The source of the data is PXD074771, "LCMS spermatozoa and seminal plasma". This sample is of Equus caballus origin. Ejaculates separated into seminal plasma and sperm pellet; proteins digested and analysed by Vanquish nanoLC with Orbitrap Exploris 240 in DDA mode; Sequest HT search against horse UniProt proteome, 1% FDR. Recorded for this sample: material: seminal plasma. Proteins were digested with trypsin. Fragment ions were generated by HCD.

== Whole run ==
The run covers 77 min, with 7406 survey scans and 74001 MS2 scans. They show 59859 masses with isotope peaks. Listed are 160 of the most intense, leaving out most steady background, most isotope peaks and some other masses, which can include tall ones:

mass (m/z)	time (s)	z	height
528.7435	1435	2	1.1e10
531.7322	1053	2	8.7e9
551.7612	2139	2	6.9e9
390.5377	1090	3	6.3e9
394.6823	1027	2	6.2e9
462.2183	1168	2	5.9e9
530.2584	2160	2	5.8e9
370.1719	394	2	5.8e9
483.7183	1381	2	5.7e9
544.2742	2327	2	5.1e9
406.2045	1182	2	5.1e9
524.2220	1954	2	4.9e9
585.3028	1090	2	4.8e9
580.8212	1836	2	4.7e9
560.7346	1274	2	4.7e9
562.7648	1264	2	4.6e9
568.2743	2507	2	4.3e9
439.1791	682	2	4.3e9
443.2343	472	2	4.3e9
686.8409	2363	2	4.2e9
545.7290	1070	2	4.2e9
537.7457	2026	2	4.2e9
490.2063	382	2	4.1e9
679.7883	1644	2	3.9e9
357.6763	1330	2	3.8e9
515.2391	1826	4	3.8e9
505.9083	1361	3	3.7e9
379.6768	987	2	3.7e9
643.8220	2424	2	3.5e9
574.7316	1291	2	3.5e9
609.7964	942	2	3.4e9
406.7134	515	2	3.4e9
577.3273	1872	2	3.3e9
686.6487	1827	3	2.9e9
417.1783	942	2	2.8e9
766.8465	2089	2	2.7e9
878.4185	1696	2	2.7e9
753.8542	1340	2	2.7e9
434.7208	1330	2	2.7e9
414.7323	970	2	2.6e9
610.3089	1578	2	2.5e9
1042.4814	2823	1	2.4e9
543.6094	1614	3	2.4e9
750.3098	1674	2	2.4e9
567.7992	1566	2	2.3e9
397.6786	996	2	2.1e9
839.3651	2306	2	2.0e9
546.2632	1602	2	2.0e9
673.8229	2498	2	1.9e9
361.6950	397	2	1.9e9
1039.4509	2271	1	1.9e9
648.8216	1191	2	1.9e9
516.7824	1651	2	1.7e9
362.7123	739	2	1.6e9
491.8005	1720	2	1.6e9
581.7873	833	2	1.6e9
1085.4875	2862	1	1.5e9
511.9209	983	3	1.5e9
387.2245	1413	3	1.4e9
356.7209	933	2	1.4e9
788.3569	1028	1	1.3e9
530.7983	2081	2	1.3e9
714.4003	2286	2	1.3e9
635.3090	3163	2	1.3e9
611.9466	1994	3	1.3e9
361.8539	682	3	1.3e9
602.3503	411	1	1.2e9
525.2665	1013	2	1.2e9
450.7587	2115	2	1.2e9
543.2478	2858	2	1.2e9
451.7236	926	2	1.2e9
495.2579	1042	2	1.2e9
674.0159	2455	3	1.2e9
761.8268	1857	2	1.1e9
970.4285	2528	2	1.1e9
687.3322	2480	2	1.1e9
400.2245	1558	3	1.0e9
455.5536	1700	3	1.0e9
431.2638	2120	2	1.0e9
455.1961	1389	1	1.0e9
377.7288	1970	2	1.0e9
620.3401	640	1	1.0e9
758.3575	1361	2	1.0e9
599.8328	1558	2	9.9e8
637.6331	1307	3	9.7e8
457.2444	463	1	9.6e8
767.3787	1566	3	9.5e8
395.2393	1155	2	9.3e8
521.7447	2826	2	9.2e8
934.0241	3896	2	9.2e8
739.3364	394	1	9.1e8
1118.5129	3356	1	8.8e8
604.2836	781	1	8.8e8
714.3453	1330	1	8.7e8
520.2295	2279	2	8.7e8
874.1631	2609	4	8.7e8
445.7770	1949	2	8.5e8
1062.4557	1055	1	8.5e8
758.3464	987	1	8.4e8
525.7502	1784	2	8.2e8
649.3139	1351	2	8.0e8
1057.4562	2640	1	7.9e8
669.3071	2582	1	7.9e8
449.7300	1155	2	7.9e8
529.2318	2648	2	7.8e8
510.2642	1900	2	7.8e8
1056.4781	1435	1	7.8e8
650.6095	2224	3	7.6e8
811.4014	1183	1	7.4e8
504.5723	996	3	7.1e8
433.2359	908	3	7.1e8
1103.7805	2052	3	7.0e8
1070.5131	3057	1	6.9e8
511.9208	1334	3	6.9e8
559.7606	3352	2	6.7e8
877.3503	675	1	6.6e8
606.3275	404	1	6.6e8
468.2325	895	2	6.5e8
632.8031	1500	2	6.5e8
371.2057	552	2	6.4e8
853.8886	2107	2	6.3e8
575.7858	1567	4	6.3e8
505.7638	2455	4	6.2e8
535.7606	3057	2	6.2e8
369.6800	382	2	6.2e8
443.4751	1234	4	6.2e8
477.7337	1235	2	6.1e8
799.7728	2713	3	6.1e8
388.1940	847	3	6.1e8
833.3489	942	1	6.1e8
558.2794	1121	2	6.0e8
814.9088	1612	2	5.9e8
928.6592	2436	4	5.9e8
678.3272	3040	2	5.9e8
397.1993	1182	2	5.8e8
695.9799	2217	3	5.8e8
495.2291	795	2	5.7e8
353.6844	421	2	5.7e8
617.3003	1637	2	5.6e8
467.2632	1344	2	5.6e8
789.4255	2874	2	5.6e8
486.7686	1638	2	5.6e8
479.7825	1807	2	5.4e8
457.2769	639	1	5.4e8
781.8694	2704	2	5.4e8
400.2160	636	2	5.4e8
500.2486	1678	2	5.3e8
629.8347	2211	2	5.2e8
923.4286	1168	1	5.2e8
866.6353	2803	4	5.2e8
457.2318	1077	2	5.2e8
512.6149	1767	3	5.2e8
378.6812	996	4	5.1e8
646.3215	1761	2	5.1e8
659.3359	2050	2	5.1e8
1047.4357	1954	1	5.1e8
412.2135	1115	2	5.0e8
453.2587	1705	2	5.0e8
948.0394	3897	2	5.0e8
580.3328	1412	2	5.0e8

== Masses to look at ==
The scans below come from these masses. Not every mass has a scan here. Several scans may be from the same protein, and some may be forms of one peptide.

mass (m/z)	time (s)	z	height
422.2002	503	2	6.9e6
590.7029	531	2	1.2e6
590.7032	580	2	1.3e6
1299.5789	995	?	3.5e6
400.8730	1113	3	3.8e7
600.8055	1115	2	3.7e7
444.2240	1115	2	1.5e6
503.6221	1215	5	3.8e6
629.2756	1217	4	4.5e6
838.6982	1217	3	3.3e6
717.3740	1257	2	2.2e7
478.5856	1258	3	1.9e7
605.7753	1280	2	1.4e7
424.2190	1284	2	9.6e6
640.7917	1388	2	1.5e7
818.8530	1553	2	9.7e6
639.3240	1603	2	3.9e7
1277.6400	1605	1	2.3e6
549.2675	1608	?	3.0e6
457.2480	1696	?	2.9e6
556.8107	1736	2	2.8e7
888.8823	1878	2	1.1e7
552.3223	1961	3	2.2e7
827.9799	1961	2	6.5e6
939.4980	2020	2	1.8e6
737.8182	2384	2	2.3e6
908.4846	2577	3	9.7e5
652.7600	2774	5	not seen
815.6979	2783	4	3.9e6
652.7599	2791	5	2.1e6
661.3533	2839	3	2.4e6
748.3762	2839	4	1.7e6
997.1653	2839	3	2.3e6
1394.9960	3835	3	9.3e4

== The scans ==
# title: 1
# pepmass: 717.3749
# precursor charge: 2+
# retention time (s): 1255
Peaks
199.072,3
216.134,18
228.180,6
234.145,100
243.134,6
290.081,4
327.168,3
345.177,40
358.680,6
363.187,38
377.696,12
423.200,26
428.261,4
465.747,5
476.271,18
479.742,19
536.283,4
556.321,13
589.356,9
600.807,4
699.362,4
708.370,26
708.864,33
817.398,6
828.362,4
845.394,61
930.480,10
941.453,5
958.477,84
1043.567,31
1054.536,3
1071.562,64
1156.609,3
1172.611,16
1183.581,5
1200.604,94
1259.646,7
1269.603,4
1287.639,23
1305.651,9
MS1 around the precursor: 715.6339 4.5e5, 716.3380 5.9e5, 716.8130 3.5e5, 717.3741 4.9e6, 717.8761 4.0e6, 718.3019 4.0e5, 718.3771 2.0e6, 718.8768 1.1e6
Peak labels:
  216.13 y2-H2O
  234.15 y2
  243.13 int(EL)
  290.08 int(C(+57.02)E)
  345.18 y3-H2O
  358.68 b6++
  363.19 y3
  423.20 b7++
  428.26 b4
  476.27 y4
  479.74 b8++
  536.28 b9++
  556.32 b5
  589.36 y5
  600.81 b10++
  708.37 p-H2O++
  708.86 p-NH3++
  817.40 a7
  828.36 b7-NH3
  845.39 b7
  930.48 a8
  941.45 b8-NH3
  958.48 b8
  1043.57 a9
  1054.54 b9-NH3
  1071.56 b9
  1172.61 a10
  1183.58 b10-NH3
  1200.60 b10
  1259.65 a11
  1287.64 b11
Rank 1: RLSAQC(+57.02)ELIESK
Reliability: 99%
Alternative assignments: none close

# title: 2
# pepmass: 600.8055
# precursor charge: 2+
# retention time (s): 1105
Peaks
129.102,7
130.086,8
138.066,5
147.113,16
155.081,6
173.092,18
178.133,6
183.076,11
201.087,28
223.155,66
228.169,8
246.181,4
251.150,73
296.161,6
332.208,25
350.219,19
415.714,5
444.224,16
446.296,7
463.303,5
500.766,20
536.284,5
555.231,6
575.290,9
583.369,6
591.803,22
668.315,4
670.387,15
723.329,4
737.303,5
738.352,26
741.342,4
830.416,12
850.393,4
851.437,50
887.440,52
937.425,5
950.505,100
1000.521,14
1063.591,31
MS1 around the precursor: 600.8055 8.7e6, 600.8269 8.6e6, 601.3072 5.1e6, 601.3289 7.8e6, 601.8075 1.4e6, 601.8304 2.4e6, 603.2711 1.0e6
Peak labels:
  129.10 y1-H2O
  130.09 y1-NH3
  147.11 y1
  173.09 a2
  183.08 b2-H2O
  201.09 b2
  228.17 y2-H2O
  246.18 y2
  296.16 b3-H2O
  415.71 y7++
  444.22 y8++
  446.30 y4
  500.77 y9++
  536.28 y10++
  591.80 p-H2O++
  670.39 y6
  737.30 b7-H2O
  830.42 y7
  850.39 b8-H2O
  887.44 y8
  937.43 b9-H2O
  1000.52 y9
Rank 1: EALGC(+57.02)SHLSVK
Reliability: 99%
Alternative assignments: none close
Likely also present: HLVIYTNQGR, 2+, precursor 600.83. Ions: b2 251.15, b3 350.22, b4 463.30, y5 575.29, y6 738.35, y7 851.44, y8 950.51, y9 1063.59

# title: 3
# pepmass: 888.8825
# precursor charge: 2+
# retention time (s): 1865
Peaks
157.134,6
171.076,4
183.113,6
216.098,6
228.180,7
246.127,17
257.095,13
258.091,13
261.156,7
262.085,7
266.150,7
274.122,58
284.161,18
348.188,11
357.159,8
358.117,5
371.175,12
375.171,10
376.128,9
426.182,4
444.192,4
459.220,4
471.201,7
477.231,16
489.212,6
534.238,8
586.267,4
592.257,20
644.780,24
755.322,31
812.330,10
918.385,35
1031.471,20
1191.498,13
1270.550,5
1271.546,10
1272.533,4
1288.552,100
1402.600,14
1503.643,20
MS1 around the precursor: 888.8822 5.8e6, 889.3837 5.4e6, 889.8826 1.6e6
Peak labels:
  216.10 int(TN)
  246.13 a2
  258.09 int(PC(+57.02))
  261.16 y2
  262.09 int(C(+57.02)T)
  274.12 b2
  348.19 y3
  357.16 b3-H2O
  358.12 int(C(+57.02)TN-H2O)
  371.18 int(PC(+57.02)L)
  375.17 b3
  376.13 int(C(+57.02)TN)
  459.22 y4-H2O
  471.20 b4-H2O
  477.23 y4
  489.21 b4
  534.24 int(PC(+57.02)LY)
  586.27 b5
  592.26 y5
  644.78 y10++
  755.32 y6
  812.33 int(PC(+57.02)LYYD)
  918.39 y7
  1031.47 y8
  1191.50 y9
  1270.55 y10-H2O
  1288.55 y10
  1402.60 y11
  1503.64 y12
Rank 1: LC(+57.02)TNPC(+57.02)LYYDESNK
Reliability: 99%
Alternative assignments: none close

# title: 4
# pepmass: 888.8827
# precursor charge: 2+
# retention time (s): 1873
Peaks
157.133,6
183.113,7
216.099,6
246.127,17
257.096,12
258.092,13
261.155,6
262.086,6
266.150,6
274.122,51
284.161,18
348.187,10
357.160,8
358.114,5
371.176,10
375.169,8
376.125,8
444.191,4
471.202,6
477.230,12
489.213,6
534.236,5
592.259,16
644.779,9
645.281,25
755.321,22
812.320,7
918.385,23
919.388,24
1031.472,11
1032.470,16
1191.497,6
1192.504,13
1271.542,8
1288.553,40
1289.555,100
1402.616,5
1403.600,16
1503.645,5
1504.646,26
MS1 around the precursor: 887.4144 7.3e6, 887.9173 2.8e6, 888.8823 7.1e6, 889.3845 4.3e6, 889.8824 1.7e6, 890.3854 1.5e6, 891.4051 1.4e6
Same precursor as scan 3 and at about the same time. The peaks in common include that scan's y5, y6, y7, y8, y9, y10, y10++ and y12.
Peak labels:
  216.10 int(TN)
  246.13 a2
  258.09 int(PC(+57.02))
  261.16 y2
  262.09 int(C(+57.02)T)
  274.12 b2
  348.19 y3
  357.16 b3-H2O
  371.18 int(PC(+57.02)L)
  375.17 b3
  471.20 b4-H2O
  477.23 y4
  489.21 b4
  534.24 int(PC(+57.02)LY)
  592.26 y5
  644.78 y10++
  755.32 y6
  918.39 y7
  919.39 y7 isotope
  1031.47 y8
  1191.50 y9
  1288.55 y10
  1503.65 y12
Rank 1: LC(+57.02)TNPC(+57.02)LYYDESNK
Reliability: 99%
Alternative assignments: none close

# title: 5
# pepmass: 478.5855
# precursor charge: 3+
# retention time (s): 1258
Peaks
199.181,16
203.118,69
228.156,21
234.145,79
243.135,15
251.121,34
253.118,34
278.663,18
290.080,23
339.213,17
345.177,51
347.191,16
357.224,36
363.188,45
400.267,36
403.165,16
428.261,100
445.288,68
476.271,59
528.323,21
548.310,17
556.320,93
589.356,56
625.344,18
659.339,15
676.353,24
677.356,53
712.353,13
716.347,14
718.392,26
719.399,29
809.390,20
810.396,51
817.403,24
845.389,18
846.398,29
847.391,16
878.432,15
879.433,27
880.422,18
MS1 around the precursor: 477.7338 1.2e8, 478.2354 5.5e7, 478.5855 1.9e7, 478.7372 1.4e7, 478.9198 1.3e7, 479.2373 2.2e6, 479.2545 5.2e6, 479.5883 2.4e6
Same neutral mass as scan 1, at another charge and at about the same time. Recurring here: that scan's b4, b5, b7, y2, y3, y4 and y5.
Peak labels:
  234.15 y2
  243.14 int(EL)
  278.66 b5++
  290.08 int(C(+57.02)E)
  339.21 b3-H2O
  345.18 y3-H2O
  357.22 b3
  363.19 y3
  400.27 a4
  403.17 int(C(+57.02)EL)
  428.26 b4
  476.27 y4
  528.32 a5
  556.32 b5
  589.36 y5
  716.35 b6
  718.39 y6
  817.40 a7
  845.39 b7
  878.43 y7
Rank 1: RLSAQC(+57.02)ELIESK
Reliability: 99%
Alternative assignments: none close

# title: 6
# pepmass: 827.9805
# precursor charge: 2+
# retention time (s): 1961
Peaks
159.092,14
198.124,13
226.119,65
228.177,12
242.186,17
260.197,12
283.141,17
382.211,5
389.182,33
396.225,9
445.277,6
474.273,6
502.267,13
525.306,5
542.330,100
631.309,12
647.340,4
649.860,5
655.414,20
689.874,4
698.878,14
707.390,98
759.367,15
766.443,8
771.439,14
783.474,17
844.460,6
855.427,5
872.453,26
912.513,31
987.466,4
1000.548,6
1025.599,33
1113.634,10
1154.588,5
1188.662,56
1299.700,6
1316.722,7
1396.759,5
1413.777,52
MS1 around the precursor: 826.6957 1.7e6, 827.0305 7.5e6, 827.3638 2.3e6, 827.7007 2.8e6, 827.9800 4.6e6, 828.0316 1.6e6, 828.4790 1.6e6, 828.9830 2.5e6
Peak labels:
  198.12 int(PQ-CO)
  226.12 int(PQ)
  242.19 b2
  260.20 y2
  283.14 int(PGQ)
  389.18 int(PQY)
  396.23 int(QLPG)
  445.28 y4
  502.27 int(PQYL)
  525.31 y5-NH3
  542.33 y5
  631.31 int(PQYLE)
  649.86 y11-H2O++
  655.41 y6
  689.87 b12-NH3++
  698.88 y12-NH3++
  707.39 y12++
  759.37 int(PQYLEQ)
  766.44 y7-NH3
  771.44 y13++
  783.47 y7
  912.51 y8
  1000.55 b8
  1025.60 y9
  1113.63 b9
  1188.66 y10
  1299.70 y11-NH3
  1316.72 y11
  1396.76 y12-NH3
  1413.78 y12
Rank 1: LKPQYLEQLPGQLK
Reliability: 99%
Alternative assignments: none close

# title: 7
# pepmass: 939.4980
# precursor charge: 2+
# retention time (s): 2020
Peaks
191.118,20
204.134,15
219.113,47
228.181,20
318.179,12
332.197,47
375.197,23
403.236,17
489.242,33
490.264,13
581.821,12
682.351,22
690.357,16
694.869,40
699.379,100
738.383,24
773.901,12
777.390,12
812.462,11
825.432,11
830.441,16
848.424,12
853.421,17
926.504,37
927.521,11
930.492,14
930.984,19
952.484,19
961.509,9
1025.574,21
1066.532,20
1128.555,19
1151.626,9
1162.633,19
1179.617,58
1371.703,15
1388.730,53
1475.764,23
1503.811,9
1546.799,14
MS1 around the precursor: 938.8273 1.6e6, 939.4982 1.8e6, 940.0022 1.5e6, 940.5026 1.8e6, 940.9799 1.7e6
Peak labels:
  191.12 a2
  204.13 y2
  219.11 b2
  318.18 y3
  332.20 b3
  375.20 y4
  403.24 b4
  489.24 y5
  490.26 b5
  581.82 y11++
  682.35 y7-NH3
  690.36 int(PEHVNL)
  694.87 y13++
  699.38 y7
  738.38 y14++
  773.90 y15++
  812.46 y8
  830.44 y16++
  853.42 b8
  926.50 y9
  930.49 p-H2O++
  930.98 p-NH3++
  952.48 b9
  1025.57 y10
  1066.53 b10
  1151.63 a11
  1162.63 y11
  1179.62 b11
  1371.70 y13-NH3
  1388.73 y13
  1475.76 y14
  1546.80 y15
Rank 1: AFLASPEHVNLPINGNGK
Reliability: 99%
Alternative assignments: none close

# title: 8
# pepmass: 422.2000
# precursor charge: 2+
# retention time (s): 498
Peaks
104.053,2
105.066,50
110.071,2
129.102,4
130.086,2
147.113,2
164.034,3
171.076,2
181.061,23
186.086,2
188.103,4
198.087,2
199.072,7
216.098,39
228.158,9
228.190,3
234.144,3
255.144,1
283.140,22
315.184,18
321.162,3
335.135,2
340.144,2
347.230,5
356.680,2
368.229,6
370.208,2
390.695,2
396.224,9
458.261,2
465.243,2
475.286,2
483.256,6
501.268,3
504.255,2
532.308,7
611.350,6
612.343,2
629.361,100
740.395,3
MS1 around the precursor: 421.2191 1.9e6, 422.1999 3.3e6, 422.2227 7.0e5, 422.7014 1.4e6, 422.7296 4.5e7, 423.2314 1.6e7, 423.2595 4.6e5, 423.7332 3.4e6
Peak labels:
  104.05 imm M
  110.07 imm H
  129.10 y1-H2O
  130.09 y1-NH3
  147.11 y1
  321.16 y5++
  340.14 b3
  356.68 y6++
  504.26 y4
Rank 1: MAHWGNK
Reliability: 90%
Alternative assignments: none close

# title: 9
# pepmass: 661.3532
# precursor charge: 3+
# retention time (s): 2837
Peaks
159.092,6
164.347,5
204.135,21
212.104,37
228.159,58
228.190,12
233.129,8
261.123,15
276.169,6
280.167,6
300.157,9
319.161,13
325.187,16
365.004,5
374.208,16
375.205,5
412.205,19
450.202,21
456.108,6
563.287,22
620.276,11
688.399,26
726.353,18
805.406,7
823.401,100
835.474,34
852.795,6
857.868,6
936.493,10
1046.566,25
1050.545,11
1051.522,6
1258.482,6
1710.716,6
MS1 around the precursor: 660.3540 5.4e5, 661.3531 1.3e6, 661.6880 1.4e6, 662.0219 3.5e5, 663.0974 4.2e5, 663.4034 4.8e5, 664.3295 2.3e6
Peak labels:
  204.14 y2
  212.10 int(PN)
  233.13 int(PY-CO)
  261.12 int(PY)
  276.17 b2
  300.16 int(DLA)
  319.16 y3
  325.19 int(PNL)
  374.21 int(LPY)
  412.21 y7++
  450.20 y4
  563.29 y5
  620.28 int(PYLMD)
  688.40 b6
  726.35 y6
  823.40 y7
  835.47 b7
  936.49 y8
  1046.57 b9
  1050.55 y9
Rank 1: FKLDLAFPNLPYLMDGK
Reliability: 99%
Alternative assignments: none close

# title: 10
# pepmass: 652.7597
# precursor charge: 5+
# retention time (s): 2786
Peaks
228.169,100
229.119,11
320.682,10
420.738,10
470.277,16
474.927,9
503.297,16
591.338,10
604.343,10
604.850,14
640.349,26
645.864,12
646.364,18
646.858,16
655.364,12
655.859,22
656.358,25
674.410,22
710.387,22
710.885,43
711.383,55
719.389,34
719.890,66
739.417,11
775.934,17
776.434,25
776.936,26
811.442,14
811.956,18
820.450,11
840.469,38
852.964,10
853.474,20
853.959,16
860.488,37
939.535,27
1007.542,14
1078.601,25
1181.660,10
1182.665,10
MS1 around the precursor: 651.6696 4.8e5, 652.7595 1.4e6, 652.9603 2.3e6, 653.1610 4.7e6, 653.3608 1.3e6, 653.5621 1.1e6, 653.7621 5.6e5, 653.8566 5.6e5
Peak labels:
  320.68 y5++
  420.74 y7++
  470.28 y8++
  503.30 y4
  591.34 y10++
  604.34 b11++
  604.85 b11++ isotope
  640.35 y5
  645.86 b12-H2O++
  646.36 b12-NH3++
  646.86 y11-H2O++
  655.86 y11++
  656.36 y11++ isotope
  710.39 b13-H2O++
  710.89 b13-NH3++
  711.38 y12-NH3++
  719.39 b13++
  719.89 y12++
  739.42 y6
  775.93 b14++
  776.43 b14++ isotope
  776.94 b14++ 2nd isotope
  811.44 b15++
  840.47 y7
  852.96 b16-H2O++
  853.47 b16-NH3++
  939.54 y8
  1181.66 y10
  1182.67 y10 isotope
Rank 1: KPASVPYHTLLTELATVQEEIVTVHNTLR
Reliability: 90%
Alternative assignments: none close

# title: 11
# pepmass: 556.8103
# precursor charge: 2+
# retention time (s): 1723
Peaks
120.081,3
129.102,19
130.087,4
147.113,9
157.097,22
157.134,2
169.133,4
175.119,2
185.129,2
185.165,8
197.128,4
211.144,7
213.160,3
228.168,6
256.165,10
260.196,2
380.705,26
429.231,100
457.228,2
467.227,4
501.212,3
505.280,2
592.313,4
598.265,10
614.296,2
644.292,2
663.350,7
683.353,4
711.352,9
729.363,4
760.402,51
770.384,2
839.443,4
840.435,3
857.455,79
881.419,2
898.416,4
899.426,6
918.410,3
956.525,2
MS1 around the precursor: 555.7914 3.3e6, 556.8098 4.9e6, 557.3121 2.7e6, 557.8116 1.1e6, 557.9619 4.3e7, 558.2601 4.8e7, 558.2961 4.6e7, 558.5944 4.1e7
Peak labels:
  129.10 a2
  130.09 y1-NH3
  147.11 y1
  157.10 b2
  169.13 int(VP-CO)
  197.13 int(VP)
  228.17 a3
  256.17 b3
  260.20 y2
  380.71 y7++
  429.23 y8++
  467.23 int(PPASN)
  501.21 int(PASNM)
  505.28 y4
  592.31 y5
  598.27 int(PPASNM)
  614.30 int(PASNML)
  663.35 y6
  760.40 y7
  839.44 y8-H2O
  840.44 y8-NH3
  857.46 y8
  956.53 y9
Rank 1: GVVPPASNMLK
Reliability: 99%
Alternative assignments: none close

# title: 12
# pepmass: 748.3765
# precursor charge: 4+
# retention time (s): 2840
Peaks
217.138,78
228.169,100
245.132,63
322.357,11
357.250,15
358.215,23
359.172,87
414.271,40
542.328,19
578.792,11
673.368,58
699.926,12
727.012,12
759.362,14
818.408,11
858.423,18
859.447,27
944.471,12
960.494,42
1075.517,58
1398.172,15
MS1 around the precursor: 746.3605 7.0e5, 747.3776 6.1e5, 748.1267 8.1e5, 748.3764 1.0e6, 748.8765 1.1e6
Peak labels:
  217.14 a2
  245.13 b2
  357.25 y3
  358.22 b3
  414.27 y4
  542.33 y5
  578.79 y10-H2O++
  673.37 y6
  859.45 y7
  960.49 y8
  1075.52 y9
Rank 1: MLLADQGQSWKEEVVTVDTWMQGPLK at M+1
Reliability: 90%
Alternative assignments: none close

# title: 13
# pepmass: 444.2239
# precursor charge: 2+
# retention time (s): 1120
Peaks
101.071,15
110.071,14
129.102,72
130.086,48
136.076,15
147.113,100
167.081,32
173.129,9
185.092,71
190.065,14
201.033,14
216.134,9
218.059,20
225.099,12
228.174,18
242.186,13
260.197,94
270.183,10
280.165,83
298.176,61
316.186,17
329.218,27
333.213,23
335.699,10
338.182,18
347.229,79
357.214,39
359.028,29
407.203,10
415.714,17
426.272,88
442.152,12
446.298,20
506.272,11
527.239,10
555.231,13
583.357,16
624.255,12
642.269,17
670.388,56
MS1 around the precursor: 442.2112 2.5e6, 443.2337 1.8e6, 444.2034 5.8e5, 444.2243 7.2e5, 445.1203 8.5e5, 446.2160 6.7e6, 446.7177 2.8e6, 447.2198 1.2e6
Against scan 2, this peptide measures about 313.16 Da lighter. The two peak together, so the shorter may have broken off the longer in the ion source. The peaks in common include that scan's y1, y4, y6 and y7++.
Peak labels:
  110.07 imm H
  129.10 y1-H2O
  130.09 y1-NH3
  147.11 y1
  190.07 a2
  218.06 b2
  316.19 y3-NH3
  333.21 y3
  335.70 y6++
  338.18 int(SHL)
  407.20 y7-NH3++
  415.71 y7++
  442.15 b4
  446.30 y4
  527.24 a5
  555.23 b5
  583.36 y5
  624.26 b6-H2O
  642.27 b6
  670.39 y6
Rank 1: GC(+57.02)SHLSVK
Reliability: 99%
Alternative assignments: none close

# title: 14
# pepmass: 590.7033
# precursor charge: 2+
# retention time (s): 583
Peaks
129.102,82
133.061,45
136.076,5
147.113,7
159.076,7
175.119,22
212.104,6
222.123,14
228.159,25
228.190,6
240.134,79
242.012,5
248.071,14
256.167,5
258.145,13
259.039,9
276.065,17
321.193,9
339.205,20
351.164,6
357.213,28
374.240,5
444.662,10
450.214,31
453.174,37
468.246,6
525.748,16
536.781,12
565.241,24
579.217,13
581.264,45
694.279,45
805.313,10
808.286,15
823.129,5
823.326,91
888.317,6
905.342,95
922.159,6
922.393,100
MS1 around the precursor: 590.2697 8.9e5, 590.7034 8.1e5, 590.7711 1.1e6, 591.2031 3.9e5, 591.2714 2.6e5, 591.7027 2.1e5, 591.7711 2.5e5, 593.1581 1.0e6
Peak labels:
  175.12 y1
  248.07 a2
  276.07 b2
  444.66 y7-NH3++
  453.17 y7++
  579.22 y4
  808.29 y6
  888.32 y7-NH3
  905.34 y7
Rank 1: DC(+57.02)PNDC(+57.02)EDR
Reliability: 98%
Alternative assignments: none close
Likely also present: EKVEEDGSMR, 2+, precursor 590.27. Ions: b2 258.15, b3 357.21, y4 450.21, y5 565.24, y6 694.28, y7 823.33, y8 922.39

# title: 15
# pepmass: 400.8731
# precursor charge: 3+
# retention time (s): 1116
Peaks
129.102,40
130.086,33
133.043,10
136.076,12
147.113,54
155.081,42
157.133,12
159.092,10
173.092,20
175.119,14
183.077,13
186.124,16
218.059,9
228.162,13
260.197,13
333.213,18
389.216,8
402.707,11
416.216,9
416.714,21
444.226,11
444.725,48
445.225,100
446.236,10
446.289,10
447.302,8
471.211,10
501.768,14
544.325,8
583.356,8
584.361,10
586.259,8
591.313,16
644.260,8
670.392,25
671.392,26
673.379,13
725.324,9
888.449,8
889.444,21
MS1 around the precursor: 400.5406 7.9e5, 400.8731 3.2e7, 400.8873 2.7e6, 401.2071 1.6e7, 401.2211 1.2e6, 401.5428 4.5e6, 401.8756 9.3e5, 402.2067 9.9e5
Same neutral mass as scan 2, in a different charge state and at about the same time. The peaks in common include scan 2's y1, y4, y6 and y8++.
Peak labels:
  129.10 y1-H2O
  130.09 y1-NH3
  133.04 imm C(cam)
  147.11 y1
  173.09 a2
  183.08 b2-H2O
  333.21 y3
  444.23 y8++
  446.29 y4
  583.36 y5
  670.39 y6
Rank 1: EALGC(+57.02)SHLSVK
Reliability: 99%
Alternative assignments: none close

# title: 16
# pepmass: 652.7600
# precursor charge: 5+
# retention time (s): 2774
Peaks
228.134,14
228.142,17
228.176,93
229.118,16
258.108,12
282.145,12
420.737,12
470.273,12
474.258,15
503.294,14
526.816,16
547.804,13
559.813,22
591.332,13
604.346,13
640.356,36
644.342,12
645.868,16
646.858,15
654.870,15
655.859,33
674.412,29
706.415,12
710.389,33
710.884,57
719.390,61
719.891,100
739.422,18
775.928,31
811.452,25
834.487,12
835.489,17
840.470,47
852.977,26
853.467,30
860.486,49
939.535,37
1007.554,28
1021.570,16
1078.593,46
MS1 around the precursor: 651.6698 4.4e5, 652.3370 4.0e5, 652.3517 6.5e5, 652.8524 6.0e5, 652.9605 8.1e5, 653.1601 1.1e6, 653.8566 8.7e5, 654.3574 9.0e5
The same precursor as scan 10 and at about the same time. The peaks in common include scan 10's y6, y7, y7++, y8, y8++, y10++, y11++ and y12++.
Peak labels:
  228.13 int(VQ)
  258.11 int(QE)
  420.74 y7++
  470.27 y8++
  503.29 y4
  526.82 y9++
  547.80 b10++
  591.33 y10++
  604.35 b11++
  640.36 y5
  645.87 b12-H2O++
  646.86 y11-H2O++
  654.87 b12++
  655.86 y11++
  710.39 b13-H2O++
  710.88 b13-NH3++
  719.39 b13++
  719.89 y12++
  739.42 y6
  775.93 b14++
  811.45 b15++
  840.47 y7
  852.98 b16-H2O++
  853.47 b16-NH3++
  939.54 y8
Rank 1: KPASVPYHTLLTELATVQEEIVTVHNTLR
Reliability: 99%
Alternative assignments: none close

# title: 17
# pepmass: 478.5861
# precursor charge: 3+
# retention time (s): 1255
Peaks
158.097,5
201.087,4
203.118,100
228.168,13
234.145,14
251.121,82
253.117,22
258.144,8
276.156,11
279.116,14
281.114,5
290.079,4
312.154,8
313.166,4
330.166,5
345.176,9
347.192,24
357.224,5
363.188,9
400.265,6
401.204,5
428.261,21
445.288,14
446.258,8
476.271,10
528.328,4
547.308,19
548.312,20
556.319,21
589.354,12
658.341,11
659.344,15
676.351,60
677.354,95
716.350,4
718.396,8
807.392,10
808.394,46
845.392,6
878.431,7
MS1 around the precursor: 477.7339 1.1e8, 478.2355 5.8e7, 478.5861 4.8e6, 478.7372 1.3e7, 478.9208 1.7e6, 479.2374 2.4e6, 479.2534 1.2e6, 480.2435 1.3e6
The same neutral mass as scan 1, at another charge and at about the same time. Shared peaks include that scan's b4, b5, b7, y2, y3, y4 and y5.
Peak labels:
  234.15 y2
  345.18 y3-H2O
  357.22 b3
  363.19 y3
  400.27 a4
  428.26 b4
  476.27 y4
  528.33 a5
  556.32 b5
  589.35 y5
  716.35 b6
  718.40 y6
  845.39 b7
  878.43 y7
Rank 1: RLSAQC(+57.02)ELIESK
Reliability: 99%
Alternative assignments: none close
Likely also present: FMETVAEK, 2+, precursor 477.73. Ions: y2 276.16, b2 279.12, y3 347.19, y4 446.26, y5 547.31, y6 676.35, y7 807.39

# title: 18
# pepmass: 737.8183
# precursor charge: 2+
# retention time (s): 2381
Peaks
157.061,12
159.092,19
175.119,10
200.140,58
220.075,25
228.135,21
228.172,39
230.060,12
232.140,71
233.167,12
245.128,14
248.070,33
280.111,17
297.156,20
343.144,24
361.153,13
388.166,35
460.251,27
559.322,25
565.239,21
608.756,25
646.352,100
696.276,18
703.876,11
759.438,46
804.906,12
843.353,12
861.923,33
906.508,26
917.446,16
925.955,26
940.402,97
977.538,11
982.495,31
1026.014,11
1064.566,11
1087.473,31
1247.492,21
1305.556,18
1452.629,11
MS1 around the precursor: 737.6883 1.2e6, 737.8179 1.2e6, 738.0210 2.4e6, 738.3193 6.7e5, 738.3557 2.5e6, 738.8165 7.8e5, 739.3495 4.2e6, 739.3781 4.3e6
Peak labels:
  200.14 a2
  228.14 b2
  388.17 b3
  565.24 y5
  696.28 y6
  843.35 y7
  940.40 y8
  1087.47 y9
  1247.49 y10
Rank 1: NLC(+57.02)FPFMGC(+57.02)SNK
Reliability: 99%
Alternative assignments: none close

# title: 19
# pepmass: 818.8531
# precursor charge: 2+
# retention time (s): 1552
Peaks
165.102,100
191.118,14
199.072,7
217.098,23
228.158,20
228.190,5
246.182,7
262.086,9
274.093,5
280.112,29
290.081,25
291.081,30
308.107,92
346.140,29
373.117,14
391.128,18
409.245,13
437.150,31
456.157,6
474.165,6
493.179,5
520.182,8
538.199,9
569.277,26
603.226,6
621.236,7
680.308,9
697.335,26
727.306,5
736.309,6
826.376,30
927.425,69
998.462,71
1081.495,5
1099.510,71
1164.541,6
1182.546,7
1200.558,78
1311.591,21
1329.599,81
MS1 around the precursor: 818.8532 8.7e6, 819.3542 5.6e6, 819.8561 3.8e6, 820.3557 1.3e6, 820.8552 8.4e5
Peak labels:
  246.18 y2
  262.09 int(C(+57.02)E-CO)
  280.11 a2
  290.08 int(C(+57.02)E)
  308.11 b2
  373.12 int(C(+57.02)ET-H2O)
  391.13 int(C(+57.02)ET)
  409.25 y3
  437.15 b3
  520.18 b4-H2O
  538.20 b4
  569.28 y4
  621.24 b5-H2O
  680.31 y5-NH3
  697.34 y5
  736.31 y12-H2O++
  826.38 y6
  927.43 y7
  998.46 y8
  1081.50 y9-H2O
  1099.51 y9
  1182.55 y10-H2O
  1200.56 y10
  1311.59 y11-H2O
  1329.60 y11
Rank 1: FC(+57.02)ETTATEQC(+57.02)YVK
Reliability: 99%
Alternative assignments: none close

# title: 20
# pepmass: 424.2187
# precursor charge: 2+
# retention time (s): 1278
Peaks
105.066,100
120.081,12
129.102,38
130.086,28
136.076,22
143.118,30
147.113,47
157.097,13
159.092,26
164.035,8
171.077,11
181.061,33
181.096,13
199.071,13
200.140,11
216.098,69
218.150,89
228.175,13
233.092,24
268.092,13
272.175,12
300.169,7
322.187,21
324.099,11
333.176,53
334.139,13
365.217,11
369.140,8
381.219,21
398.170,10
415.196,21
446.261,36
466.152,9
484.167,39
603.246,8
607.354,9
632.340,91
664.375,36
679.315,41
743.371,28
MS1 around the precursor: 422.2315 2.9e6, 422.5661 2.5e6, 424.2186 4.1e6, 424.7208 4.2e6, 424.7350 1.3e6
Peak labels:
  129.10 y1-H2O
  130.09 y1-NH3
  147.11 y1
  159.09 imm W
  199.07 b2-NH3
  200.14 y2-H2O
  216.10 b2
  218.15 y2
  272.18 int(WL-CO)
  300.17 int(WL)
  333.18 y3
  415.20 int(WLD)
  446.26 y4
  632.34 y5
  743.37 y6-NH3
Rank 1: SQWLDAK
Reliability: 99%
Alternative assignments: none close

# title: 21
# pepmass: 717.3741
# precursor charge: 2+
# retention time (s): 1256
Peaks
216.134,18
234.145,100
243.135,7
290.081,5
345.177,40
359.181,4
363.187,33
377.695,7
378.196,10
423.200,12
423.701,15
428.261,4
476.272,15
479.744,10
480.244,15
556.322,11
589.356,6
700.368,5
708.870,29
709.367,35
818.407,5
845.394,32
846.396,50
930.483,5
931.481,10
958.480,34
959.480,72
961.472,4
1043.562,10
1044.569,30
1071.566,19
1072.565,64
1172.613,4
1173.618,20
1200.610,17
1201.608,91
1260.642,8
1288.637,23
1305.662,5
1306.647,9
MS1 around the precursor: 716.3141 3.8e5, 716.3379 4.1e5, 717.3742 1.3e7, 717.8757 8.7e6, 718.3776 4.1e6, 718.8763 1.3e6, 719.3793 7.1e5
The same neutral mass as scan 5, at another charge and at about the same time. Recurring here: scan 5's b4, b5, b7, y2, y3, y4 and y5.
Peak labels:
  216.13 y2-H2O
  234.15 y2
  243.14 int(EL)
  290.08 int(C(+57.02)E)
  345.18 y3-H2O
  363.19 y3
  423.20 b7++
  428.26 b4
  476.27 y4
  479.74 b8++
  556.32 b5
  589.36 y5
  708.87 p-NH3++
  709.37 p-NH3++ isotope
  845.39 b7
  930.48 a8
  958.48 b8
  1043.56 a9
  1071.57 b9
  1172.61 a10
  1200.61 b10
Rank 1: RLSAQC(+57.02)ELIESK
Reliability: 99%
Alternative assignments: none close

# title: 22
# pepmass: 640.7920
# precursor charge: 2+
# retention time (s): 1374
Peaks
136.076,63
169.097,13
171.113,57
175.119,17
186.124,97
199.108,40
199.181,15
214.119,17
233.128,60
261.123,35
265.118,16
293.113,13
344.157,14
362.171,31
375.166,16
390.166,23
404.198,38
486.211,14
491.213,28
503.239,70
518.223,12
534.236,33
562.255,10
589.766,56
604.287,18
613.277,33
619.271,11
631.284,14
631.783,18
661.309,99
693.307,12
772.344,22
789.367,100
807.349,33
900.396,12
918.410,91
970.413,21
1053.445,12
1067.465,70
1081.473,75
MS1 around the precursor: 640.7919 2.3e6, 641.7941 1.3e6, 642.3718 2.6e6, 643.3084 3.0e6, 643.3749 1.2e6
Peak labels:
  136.08 imm Y
  186.12 a2
  214.12 b2
  375.17 int(PYN)
  404.20 y3
  534.24 y9++
  631.78 p-H2O++
  693.31 y6
  807.35 y7
  970.41 y8
  1067.47 y9
Rank 1: NVPYNMGTPC(+57.02)K
Reliability: 99%
Alternative assignments: none close

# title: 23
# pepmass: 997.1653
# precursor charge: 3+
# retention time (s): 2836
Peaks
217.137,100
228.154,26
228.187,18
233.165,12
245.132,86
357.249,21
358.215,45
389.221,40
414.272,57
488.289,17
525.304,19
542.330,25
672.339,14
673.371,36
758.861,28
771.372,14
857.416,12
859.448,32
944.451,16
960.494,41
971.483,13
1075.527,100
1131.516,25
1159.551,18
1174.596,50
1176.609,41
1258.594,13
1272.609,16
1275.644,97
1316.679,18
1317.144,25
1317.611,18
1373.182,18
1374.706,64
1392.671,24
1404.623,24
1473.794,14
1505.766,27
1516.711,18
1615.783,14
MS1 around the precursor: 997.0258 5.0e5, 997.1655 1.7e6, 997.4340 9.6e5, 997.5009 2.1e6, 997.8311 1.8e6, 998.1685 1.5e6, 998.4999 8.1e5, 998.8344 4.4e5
Peak labels:
  217.14 a2
  245.13 b2
  357.25 y3
  358.22 b3
  414.27 y4
  525.30 y5-NH3
  542.33 y5
  672.34 b6
  673.37 y6
  758.86 b13++
  857.42 b8
  859.45 y7
  944.45 b9
  960.49 y8
  1075.53 y9
  1174.60 y10
  1272.61 y22-NH3++
  1275.64 y11
  1373.18 y24++
  1374.71 y12
  1473.79 y13
  1516.71 b13
  1615.78 b14
Rank 1: MLLADQGQSWKEEVVTVDTWMQGPLK
Reliability: 99%
Alternative assignments: none close

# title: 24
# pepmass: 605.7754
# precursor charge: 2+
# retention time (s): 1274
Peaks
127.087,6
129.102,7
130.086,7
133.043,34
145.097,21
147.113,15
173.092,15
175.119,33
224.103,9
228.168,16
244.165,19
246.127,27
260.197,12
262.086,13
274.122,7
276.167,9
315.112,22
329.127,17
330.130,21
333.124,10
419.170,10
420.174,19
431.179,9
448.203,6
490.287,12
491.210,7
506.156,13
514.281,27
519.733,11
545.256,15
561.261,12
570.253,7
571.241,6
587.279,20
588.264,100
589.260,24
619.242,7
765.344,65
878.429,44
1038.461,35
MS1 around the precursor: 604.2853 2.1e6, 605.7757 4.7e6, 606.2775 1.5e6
Peak labels:
  129.10 y1-H2O
  130.09 y1-NH3
  133.04 imm C(cam)
  145.10 a2
  147.11 y1
  173.09 b2
  260.20 y2
  315.11 b3-H2O
  333.12 b3
  490.29 y4
  506.16 int(C(+57.02)DTE)
  519.73 y8++
  570.25 y9++
  765.34 y6
  878.43 y7
  1038.46 y8
Rank 1: ATC(+57.02)LC(+57.02)DTEIK
Reliability: 99%
Alternative assignments: none close

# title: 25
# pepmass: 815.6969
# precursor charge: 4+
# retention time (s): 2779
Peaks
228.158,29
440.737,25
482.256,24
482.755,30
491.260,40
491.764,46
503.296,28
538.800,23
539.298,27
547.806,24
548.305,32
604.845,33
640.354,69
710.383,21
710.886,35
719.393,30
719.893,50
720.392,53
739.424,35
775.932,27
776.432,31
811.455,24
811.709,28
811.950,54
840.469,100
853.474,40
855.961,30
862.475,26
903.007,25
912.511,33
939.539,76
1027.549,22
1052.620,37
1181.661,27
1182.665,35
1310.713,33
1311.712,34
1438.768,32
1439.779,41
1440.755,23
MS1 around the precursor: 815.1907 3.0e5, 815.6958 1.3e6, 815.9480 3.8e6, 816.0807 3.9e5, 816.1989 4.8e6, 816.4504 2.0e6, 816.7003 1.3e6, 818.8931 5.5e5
Same neutral mass as scan 10, in a different charge state and at about the same time. The peaks in common include that scan's b15++, y4, y5, y6, y7, y8, y10 and y12++.
Peak labels:
  440.74 b8++
  482.26 b9-H2O++
  482.76 b9-NH3++
  491.26 b9++
  491.76 b9++ isotope
  503.30 y4
  538.80 b10-H2O++
  539.30 b10-NH3++
  547.81 b10++
  548.31 b10++ isotope
  640.35 y5
  710.38 b13-H2O++
  710.89 b13-NH3++
  719.39 b13++
  719.89 y12++
  720.39 y12++ isotope
  739.42 y6
  775.93 b14++
  776.43 b14++ isotope
  811.46 b15++
  840.47 y7
  853.47 b16-NH3++
  903.01 b17-NH3++
  939.54 y8
  1052.62 y9
  1181.66 y10
  1182.67 y10 isotope
  1310.71 y11
  1311.71 y11 isotope
  1438.77 y12
  1439.78 y12 isotope
Rank 1: KPASVPYHTLLTELATVQEEIVTVHNTLR
Reliability: 99%
Alternative assignments: none close

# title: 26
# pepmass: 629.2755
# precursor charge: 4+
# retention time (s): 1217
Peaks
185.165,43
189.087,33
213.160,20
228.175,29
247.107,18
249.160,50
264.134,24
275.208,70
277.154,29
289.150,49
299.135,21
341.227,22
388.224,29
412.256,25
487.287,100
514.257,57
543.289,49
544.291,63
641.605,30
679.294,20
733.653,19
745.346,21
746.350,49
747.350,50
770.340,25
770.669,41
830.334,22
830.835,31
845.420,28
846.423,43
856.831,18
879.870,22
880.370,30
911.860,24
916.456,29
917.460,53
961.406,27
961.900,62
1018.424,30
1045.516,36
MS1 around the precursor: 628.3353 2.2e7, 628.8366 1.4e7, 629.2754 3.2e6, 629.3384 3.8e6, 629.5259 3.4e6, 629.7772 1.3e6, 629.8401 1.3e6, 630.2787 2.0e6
Peak labels:
  189.09 b2
  275.21 y2
  289.15 a3
  299.14 b3-H2O
  487.29 y4
  830.33 y13++
  830.84 y13++ isotope
  879.87 y14++
  880.37 y14++ isotope
  961.41 y15++
Rank 1: STQYLYVC(+57.02)HYC(+57.02)HEGNDPDKK
Reliability: 90%
Alternative assignments: none close

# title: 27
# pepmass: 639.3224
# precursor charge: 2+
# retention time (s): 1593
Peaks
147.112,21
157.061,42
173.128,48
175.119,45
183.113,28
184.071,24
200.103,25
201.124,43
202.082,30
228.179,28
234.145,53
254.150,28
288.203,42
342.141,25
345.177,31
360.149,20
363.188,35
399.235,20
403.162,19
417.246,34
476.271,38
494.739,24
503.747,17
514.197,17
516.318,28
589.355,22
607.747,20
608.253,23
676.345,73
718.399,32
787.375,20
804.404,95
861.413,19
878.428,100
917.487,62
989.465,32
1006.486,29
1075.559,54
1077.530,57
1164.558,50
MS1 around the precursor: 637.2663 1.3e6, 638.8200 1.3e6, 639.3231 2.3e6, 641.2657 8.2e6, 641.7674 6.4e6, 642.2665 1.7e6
Against scan 21, the neutral mass is about 156.10 Da lighter. Recurring here: scan 21's y2, y3, y4 and y5.
Peak labels:
  147.11 y1
  173.13 a2
  183.11 b2-H2O
  200.10 int(AQ)
  201.12 b2
  234.15 y2
  254.15 b3-H2O
  345.18 y3-H2O
  363.19 y3
  403.16 int(C(+57.02)EL)
  476.27 y4
  494.74 y8-H2O++
  503.75 y8++
  589.36 y5
  718.40 y6
  878.43 y7
  989.47 y8-NH3
  1006.49 y8
  1077.53 y9
  1164.56 y10
Rank 1: LSAQC(+57.02)ELIESK
Reliability: 99%
Alternative assignments: none close

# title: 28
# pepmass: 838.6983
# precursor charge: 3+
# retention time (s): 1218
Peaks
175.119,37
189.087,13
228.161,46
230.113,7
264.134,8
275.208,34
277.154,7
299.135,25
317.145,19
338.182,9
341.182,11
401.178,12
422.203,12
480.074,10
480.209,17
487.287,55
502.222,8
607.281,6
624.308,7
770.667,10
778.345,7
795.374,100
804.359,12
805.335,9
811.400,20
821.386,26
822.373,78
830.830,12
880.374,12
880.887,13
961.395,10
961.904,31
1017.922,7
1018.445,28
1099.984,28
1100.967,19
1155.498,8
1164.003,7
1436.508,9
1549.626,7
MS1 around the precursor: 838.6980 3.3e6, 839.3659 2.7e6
The same neutral mass as scan 26, at another charge and at about the same time. The peaks in common include scan 26's b2, y2, y4 and y15++.
Peak labels:
  189.09 b2
  275.21 y2
  299.14 b3-H2O
  317.15 b3
  341.18 int(PDK)
  480.21 b4
  487.29 y4
  961.40 y15++
Rank 1: STQYLYVC(+57.02)HYC(+57.02)HEGNDPDKK
Reliability: 90%
Alternative assignments: none close

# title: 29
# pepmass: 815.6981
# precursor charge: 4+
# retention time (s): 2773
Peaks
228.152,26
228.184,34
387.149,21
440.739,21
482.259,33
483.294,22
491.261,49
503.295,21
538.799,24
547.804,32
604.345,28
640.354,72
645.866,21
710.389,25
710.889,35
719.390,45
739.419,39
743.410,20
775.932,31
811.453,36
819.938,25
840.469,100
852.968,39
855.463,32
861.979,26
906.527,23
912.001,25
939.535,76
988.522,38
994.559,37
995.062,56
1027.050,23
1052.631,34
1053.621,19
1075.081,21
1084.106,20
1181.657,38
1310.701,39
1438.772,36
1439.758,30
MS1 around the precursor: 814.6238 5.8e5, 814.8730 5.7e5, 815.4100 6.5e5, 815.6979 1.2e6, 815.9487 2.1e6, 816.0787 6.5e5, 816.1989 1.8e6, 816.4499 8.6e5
Same neutral mass as scan 16, at another charge and at about the same time. The peaks in common include that scan's b13++, b14++, b15++, y4, y5, y6, y7 and y8.
Peak labels:
  387.15 int(QEE)
  440.74 b8++
  482.26 b9-H2O++
  483.29 b5
  491.26 b9++
  503.30 y4
  538.80 b10-H2O++
  547.80 b10++
  604.35 b11++
  640.35 y5
  645.87 b12-H2O++
  710.39 b13-H2O++
  710.89 b13-H2O++ isotope
  719.39 b13++
  739.42 y6
  743.41 b7
  775.93 b14++
  811.45 b15++
  819.94 y14++
  840.47 y7
  852.97 b16-H2O++
  855.46 y15++
  861.98 b16++
  912.00 y16++
  939.54 y8
  988.52 y26+++
  1027.05 y18++
  1052.63 y9
  1075.08 y19-NH3++
  1181.66 y10
  1310.70 y11
  1438.77 y12
Rank 1: KPASVPYHTLLTELATVQEEIVTVHNTLR
Reliability: 99%
Alternative assignments: none close

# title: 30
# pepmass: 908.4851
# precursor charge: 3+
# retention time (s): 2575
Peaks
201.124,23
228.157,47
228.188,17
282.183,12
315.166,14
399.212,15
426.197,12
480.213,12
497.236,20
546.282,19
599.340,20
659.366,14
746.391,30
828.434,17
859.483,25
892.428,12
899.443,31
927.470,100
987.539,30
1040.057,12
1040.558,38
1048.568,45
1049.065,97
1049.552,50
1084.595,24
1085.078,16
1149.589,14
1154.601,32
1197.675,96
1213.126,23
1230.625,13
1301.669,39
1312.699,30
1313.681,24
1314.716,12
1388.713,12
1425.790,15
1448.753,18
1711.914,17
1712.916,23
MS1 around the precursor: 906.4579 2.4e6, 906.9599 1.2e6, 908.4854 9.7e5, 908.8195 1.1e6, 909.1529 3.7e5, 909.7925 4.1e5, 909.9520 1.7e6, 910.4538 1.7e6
Peak labels:
  201.12 b2
  282.18 b3-H2O
  315.17 int(SVGA)
  399.21 y3
  546.28 y4
  599.34 y10++
  659.37 y5
  746.39 y6
  859.48 y7
  987.54 y8
  1040.06 y19-NH3++
  1048.57 y19++
  1049.07 y19++ isotope
  1197.68 y10
  1312.70 y11
  1425.79 y12
  1711.91 y15
  1712.92 y15 isotope
Rank 1: ISVGAEAPSTVGTQLDPIQLSIFSHR
Reliability: 90%
Alternative assignments: none close

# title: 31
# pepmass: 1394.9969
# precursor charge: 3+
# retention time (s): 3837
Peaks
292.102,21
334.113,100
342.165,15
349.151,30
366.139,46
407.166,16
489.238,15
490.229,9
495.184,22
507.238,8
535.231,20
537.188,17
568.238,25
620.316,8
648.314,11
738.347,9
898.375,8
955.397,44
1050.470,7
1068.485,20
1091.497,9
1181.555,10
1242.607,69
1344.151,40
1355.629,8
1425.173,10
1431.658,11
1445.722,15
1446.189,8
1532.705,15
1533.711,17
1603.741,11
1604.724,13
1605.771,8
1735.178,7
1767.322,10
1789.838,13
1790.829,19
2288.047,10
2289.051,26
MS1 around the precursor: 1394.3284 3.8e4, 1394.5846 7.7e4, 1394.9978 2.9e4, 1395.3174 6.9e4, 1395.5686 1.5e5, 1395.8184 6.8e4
Peak labels:
  349.15 b3
  507.24 a4
  535.23 b4
  568.24 y5
  620.32 a5
  648.31 b5
  738.35 y7
  898.38 y8
  955.40 y9
  1050.47 y10-H2O
  1068.49 y10
  1181.56 y11
  1431.66 y13
  1532.71 y14
  1533.71 y14 isotope
  1603.74 y15
  1789.84 y16
  1790.83 y16 isotope
Rank 1: YGQWISTDDEVIIEHYTQLVWATSYLIGC(+57.02)GISSC(+57.02)SK at M+3
Reliability: 85%
Alternative assignments: none close

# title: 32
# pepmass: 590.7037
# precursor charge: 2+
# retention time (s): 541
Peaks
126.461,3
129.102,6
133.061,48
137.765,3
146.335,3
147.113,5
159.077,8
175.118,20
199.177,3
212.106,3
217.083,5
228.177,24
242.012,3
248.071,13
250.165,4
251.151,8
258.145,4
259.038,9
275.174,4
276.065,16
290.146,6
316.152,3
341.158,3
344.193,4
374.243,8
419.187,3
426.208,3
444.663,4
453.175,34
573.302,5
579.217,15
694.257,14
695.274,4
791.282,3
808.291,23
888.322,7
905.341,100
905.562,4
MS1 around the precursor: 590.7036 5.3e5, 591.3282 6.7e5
Same precursor as scan 14. Shared peaks include that scan's b2, y1, y4, y6, y7 and y7++.
Peak labels:
  175.12 y1
  248.07 a2
  276.07 b2
  290.15 y2
  419.19 y3
  444.66 y7-NH3++
  453.18 y7++
  579.22 y4
  694.26 y5
  808.29 y6
  888.32 y7-NH3
  905.34 y7
Rank 1: DC(+57.02)PNDC(+57.02)EDR
Reliability: 99%
Alternative assignments: none close

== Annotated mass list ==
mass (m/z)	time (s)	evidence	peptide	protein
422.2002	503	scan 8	MAHWGNK	Glutathione S-transferase (A0A9L0SB09)
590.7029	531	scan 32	DC(+57.02)PNDC(+57.02)EDR	CRISP1
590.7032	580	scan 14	DC(+57.02)PNDC(+57.02)EDR	CRISP1
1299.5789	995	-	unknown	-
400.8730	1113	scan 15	EALGC(+57.02)SHLSVK	CRISP1
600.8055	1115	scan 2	EALGC(+57.02)SHLSVK	CRISP1
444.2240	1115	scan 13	GC(+57.02)SHLSVK	CRISP1
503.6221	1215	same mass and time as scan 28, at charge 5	STQYLYVC(+57.02)HYC(+57.02)HEGNDPDKK	CRISP1
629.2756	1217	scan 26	STQYLYVC(+57.02)HYC(+57.02)HEGNDPDKK	CRISP1
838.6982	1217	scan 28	STQYLYVC(+57.02)HYC(+57.02)HEGNDPDKK	CRISP1
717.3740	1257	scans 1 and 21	RLSAQC(+57.02)ELIESK	CRISP1
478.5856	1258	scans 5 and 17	RLSAQC(+57.02)ELIESK	CRISP1
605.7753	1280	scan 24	ATC(+57.02)LC(+57.02)DTEIK	CRISP1
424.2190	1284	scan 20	SQWLDAK	Glutathione S-transferase (A0A9L0SB09)
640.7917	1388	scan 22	NVPYNMGTPC(+57.02)K	CRISP1
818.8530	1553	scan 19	FC(+57.02)ETTATEQC(+57.02)YVK	Uncharacterized protein (A0A9L0SPJ1)
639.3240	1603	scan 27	LSAQC(+57.02)ELIESK	CRISP1
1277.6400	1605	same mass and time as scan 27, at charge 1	LSAQC(+57.02)ELIESK	CRISP1
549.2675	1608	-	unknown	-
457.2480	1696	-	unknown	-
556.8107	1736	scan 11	GVVPPASNMLK	CRISP1
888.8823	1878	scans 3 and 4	LC(+57.02)TNPC(+57.02)LYYDESNK	CRISP1
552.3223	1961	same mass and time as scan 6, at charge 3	LKPQYLEQLPGQLK	Glutathione S-transferase (A0A9L0SB09)
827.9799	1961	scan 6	LKPQYLEQLPGQLK	Glutathione S-transferase (A0A9L0SB09)
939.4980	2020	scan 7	AFLASPEHVNLPINGNGK	Glutathione S-transferase (F6VSN2)
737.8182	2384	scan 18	NLC(+57.02)FPFMGC(+57.02)SNK	Uncharacterized protein (A0A9L0SPJ1)
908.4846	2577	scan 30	ISVGAEAPSTVGTQLDPIQLSIFSHR	OPLAH
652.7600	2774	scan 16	KPASVPYHTLLTELATVQEEIVTVHNTLR	CRISP1
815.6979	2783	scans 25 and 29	KPASVPYHTLLTELATVQEEIVTVHNTLR	CRISP1
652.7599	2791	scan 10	KPASVPYHTLLTELATVQEEIVTVHNTLR	CRISP1
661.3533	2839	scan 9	FKLDLAFPNLPYLMDGK	Glutathione S-transferase (A0A9L0SB09)
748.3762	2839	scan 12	MLLADQGQSWKEEVVTVDTWMQGPLK at M+1	Glutathione S-transferase (F6VSN2)
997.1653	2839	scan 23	MLLADQGQSWKEEVVTVDTWMQGPLK	Glutathione S-transferase (F6VSN2)
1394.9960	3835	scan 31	YGQWISTDDEVIIEHYTQLVWATSYLIGC(+57.02)GISSC(+57.02)SK at M+3	CRISP1

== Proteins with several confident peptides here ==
- Scans 1, 2, 3, 4, 5, 10, 11, 13, 14, 15, 16, 17, 21, 22, 24, 25, 26, 27, 28, 29, 31 and 32: 12 peptides of Cysteine rich secretory protein 1 (CRISP1, A0A9R1SSQ2). These scans cover residues 86-114, 116-126, 139-150, 190-225, 228-281, 287-297 and 302-311 of its 311 residues.
- Scans 6, 8, 9 and 20: 4 peptides of Glutathione S-transferase (A0A9L0SB09). These scans cover residues 91-114, 170-183 and 259-265 of its 268 residues.
- Scans 7, 12 and 23: 2 peptides of Glutathione S-transferase (LOC100053249, F6VSN2). These scans cover residues 30-55 and 202-219 of its 220 residues.
- Scans 18 and 19: 2 peptides of Uncharacterized protein (A0A9L0SPJ1). These scans cover residues 80-92 and 109-120 of its 137 residues.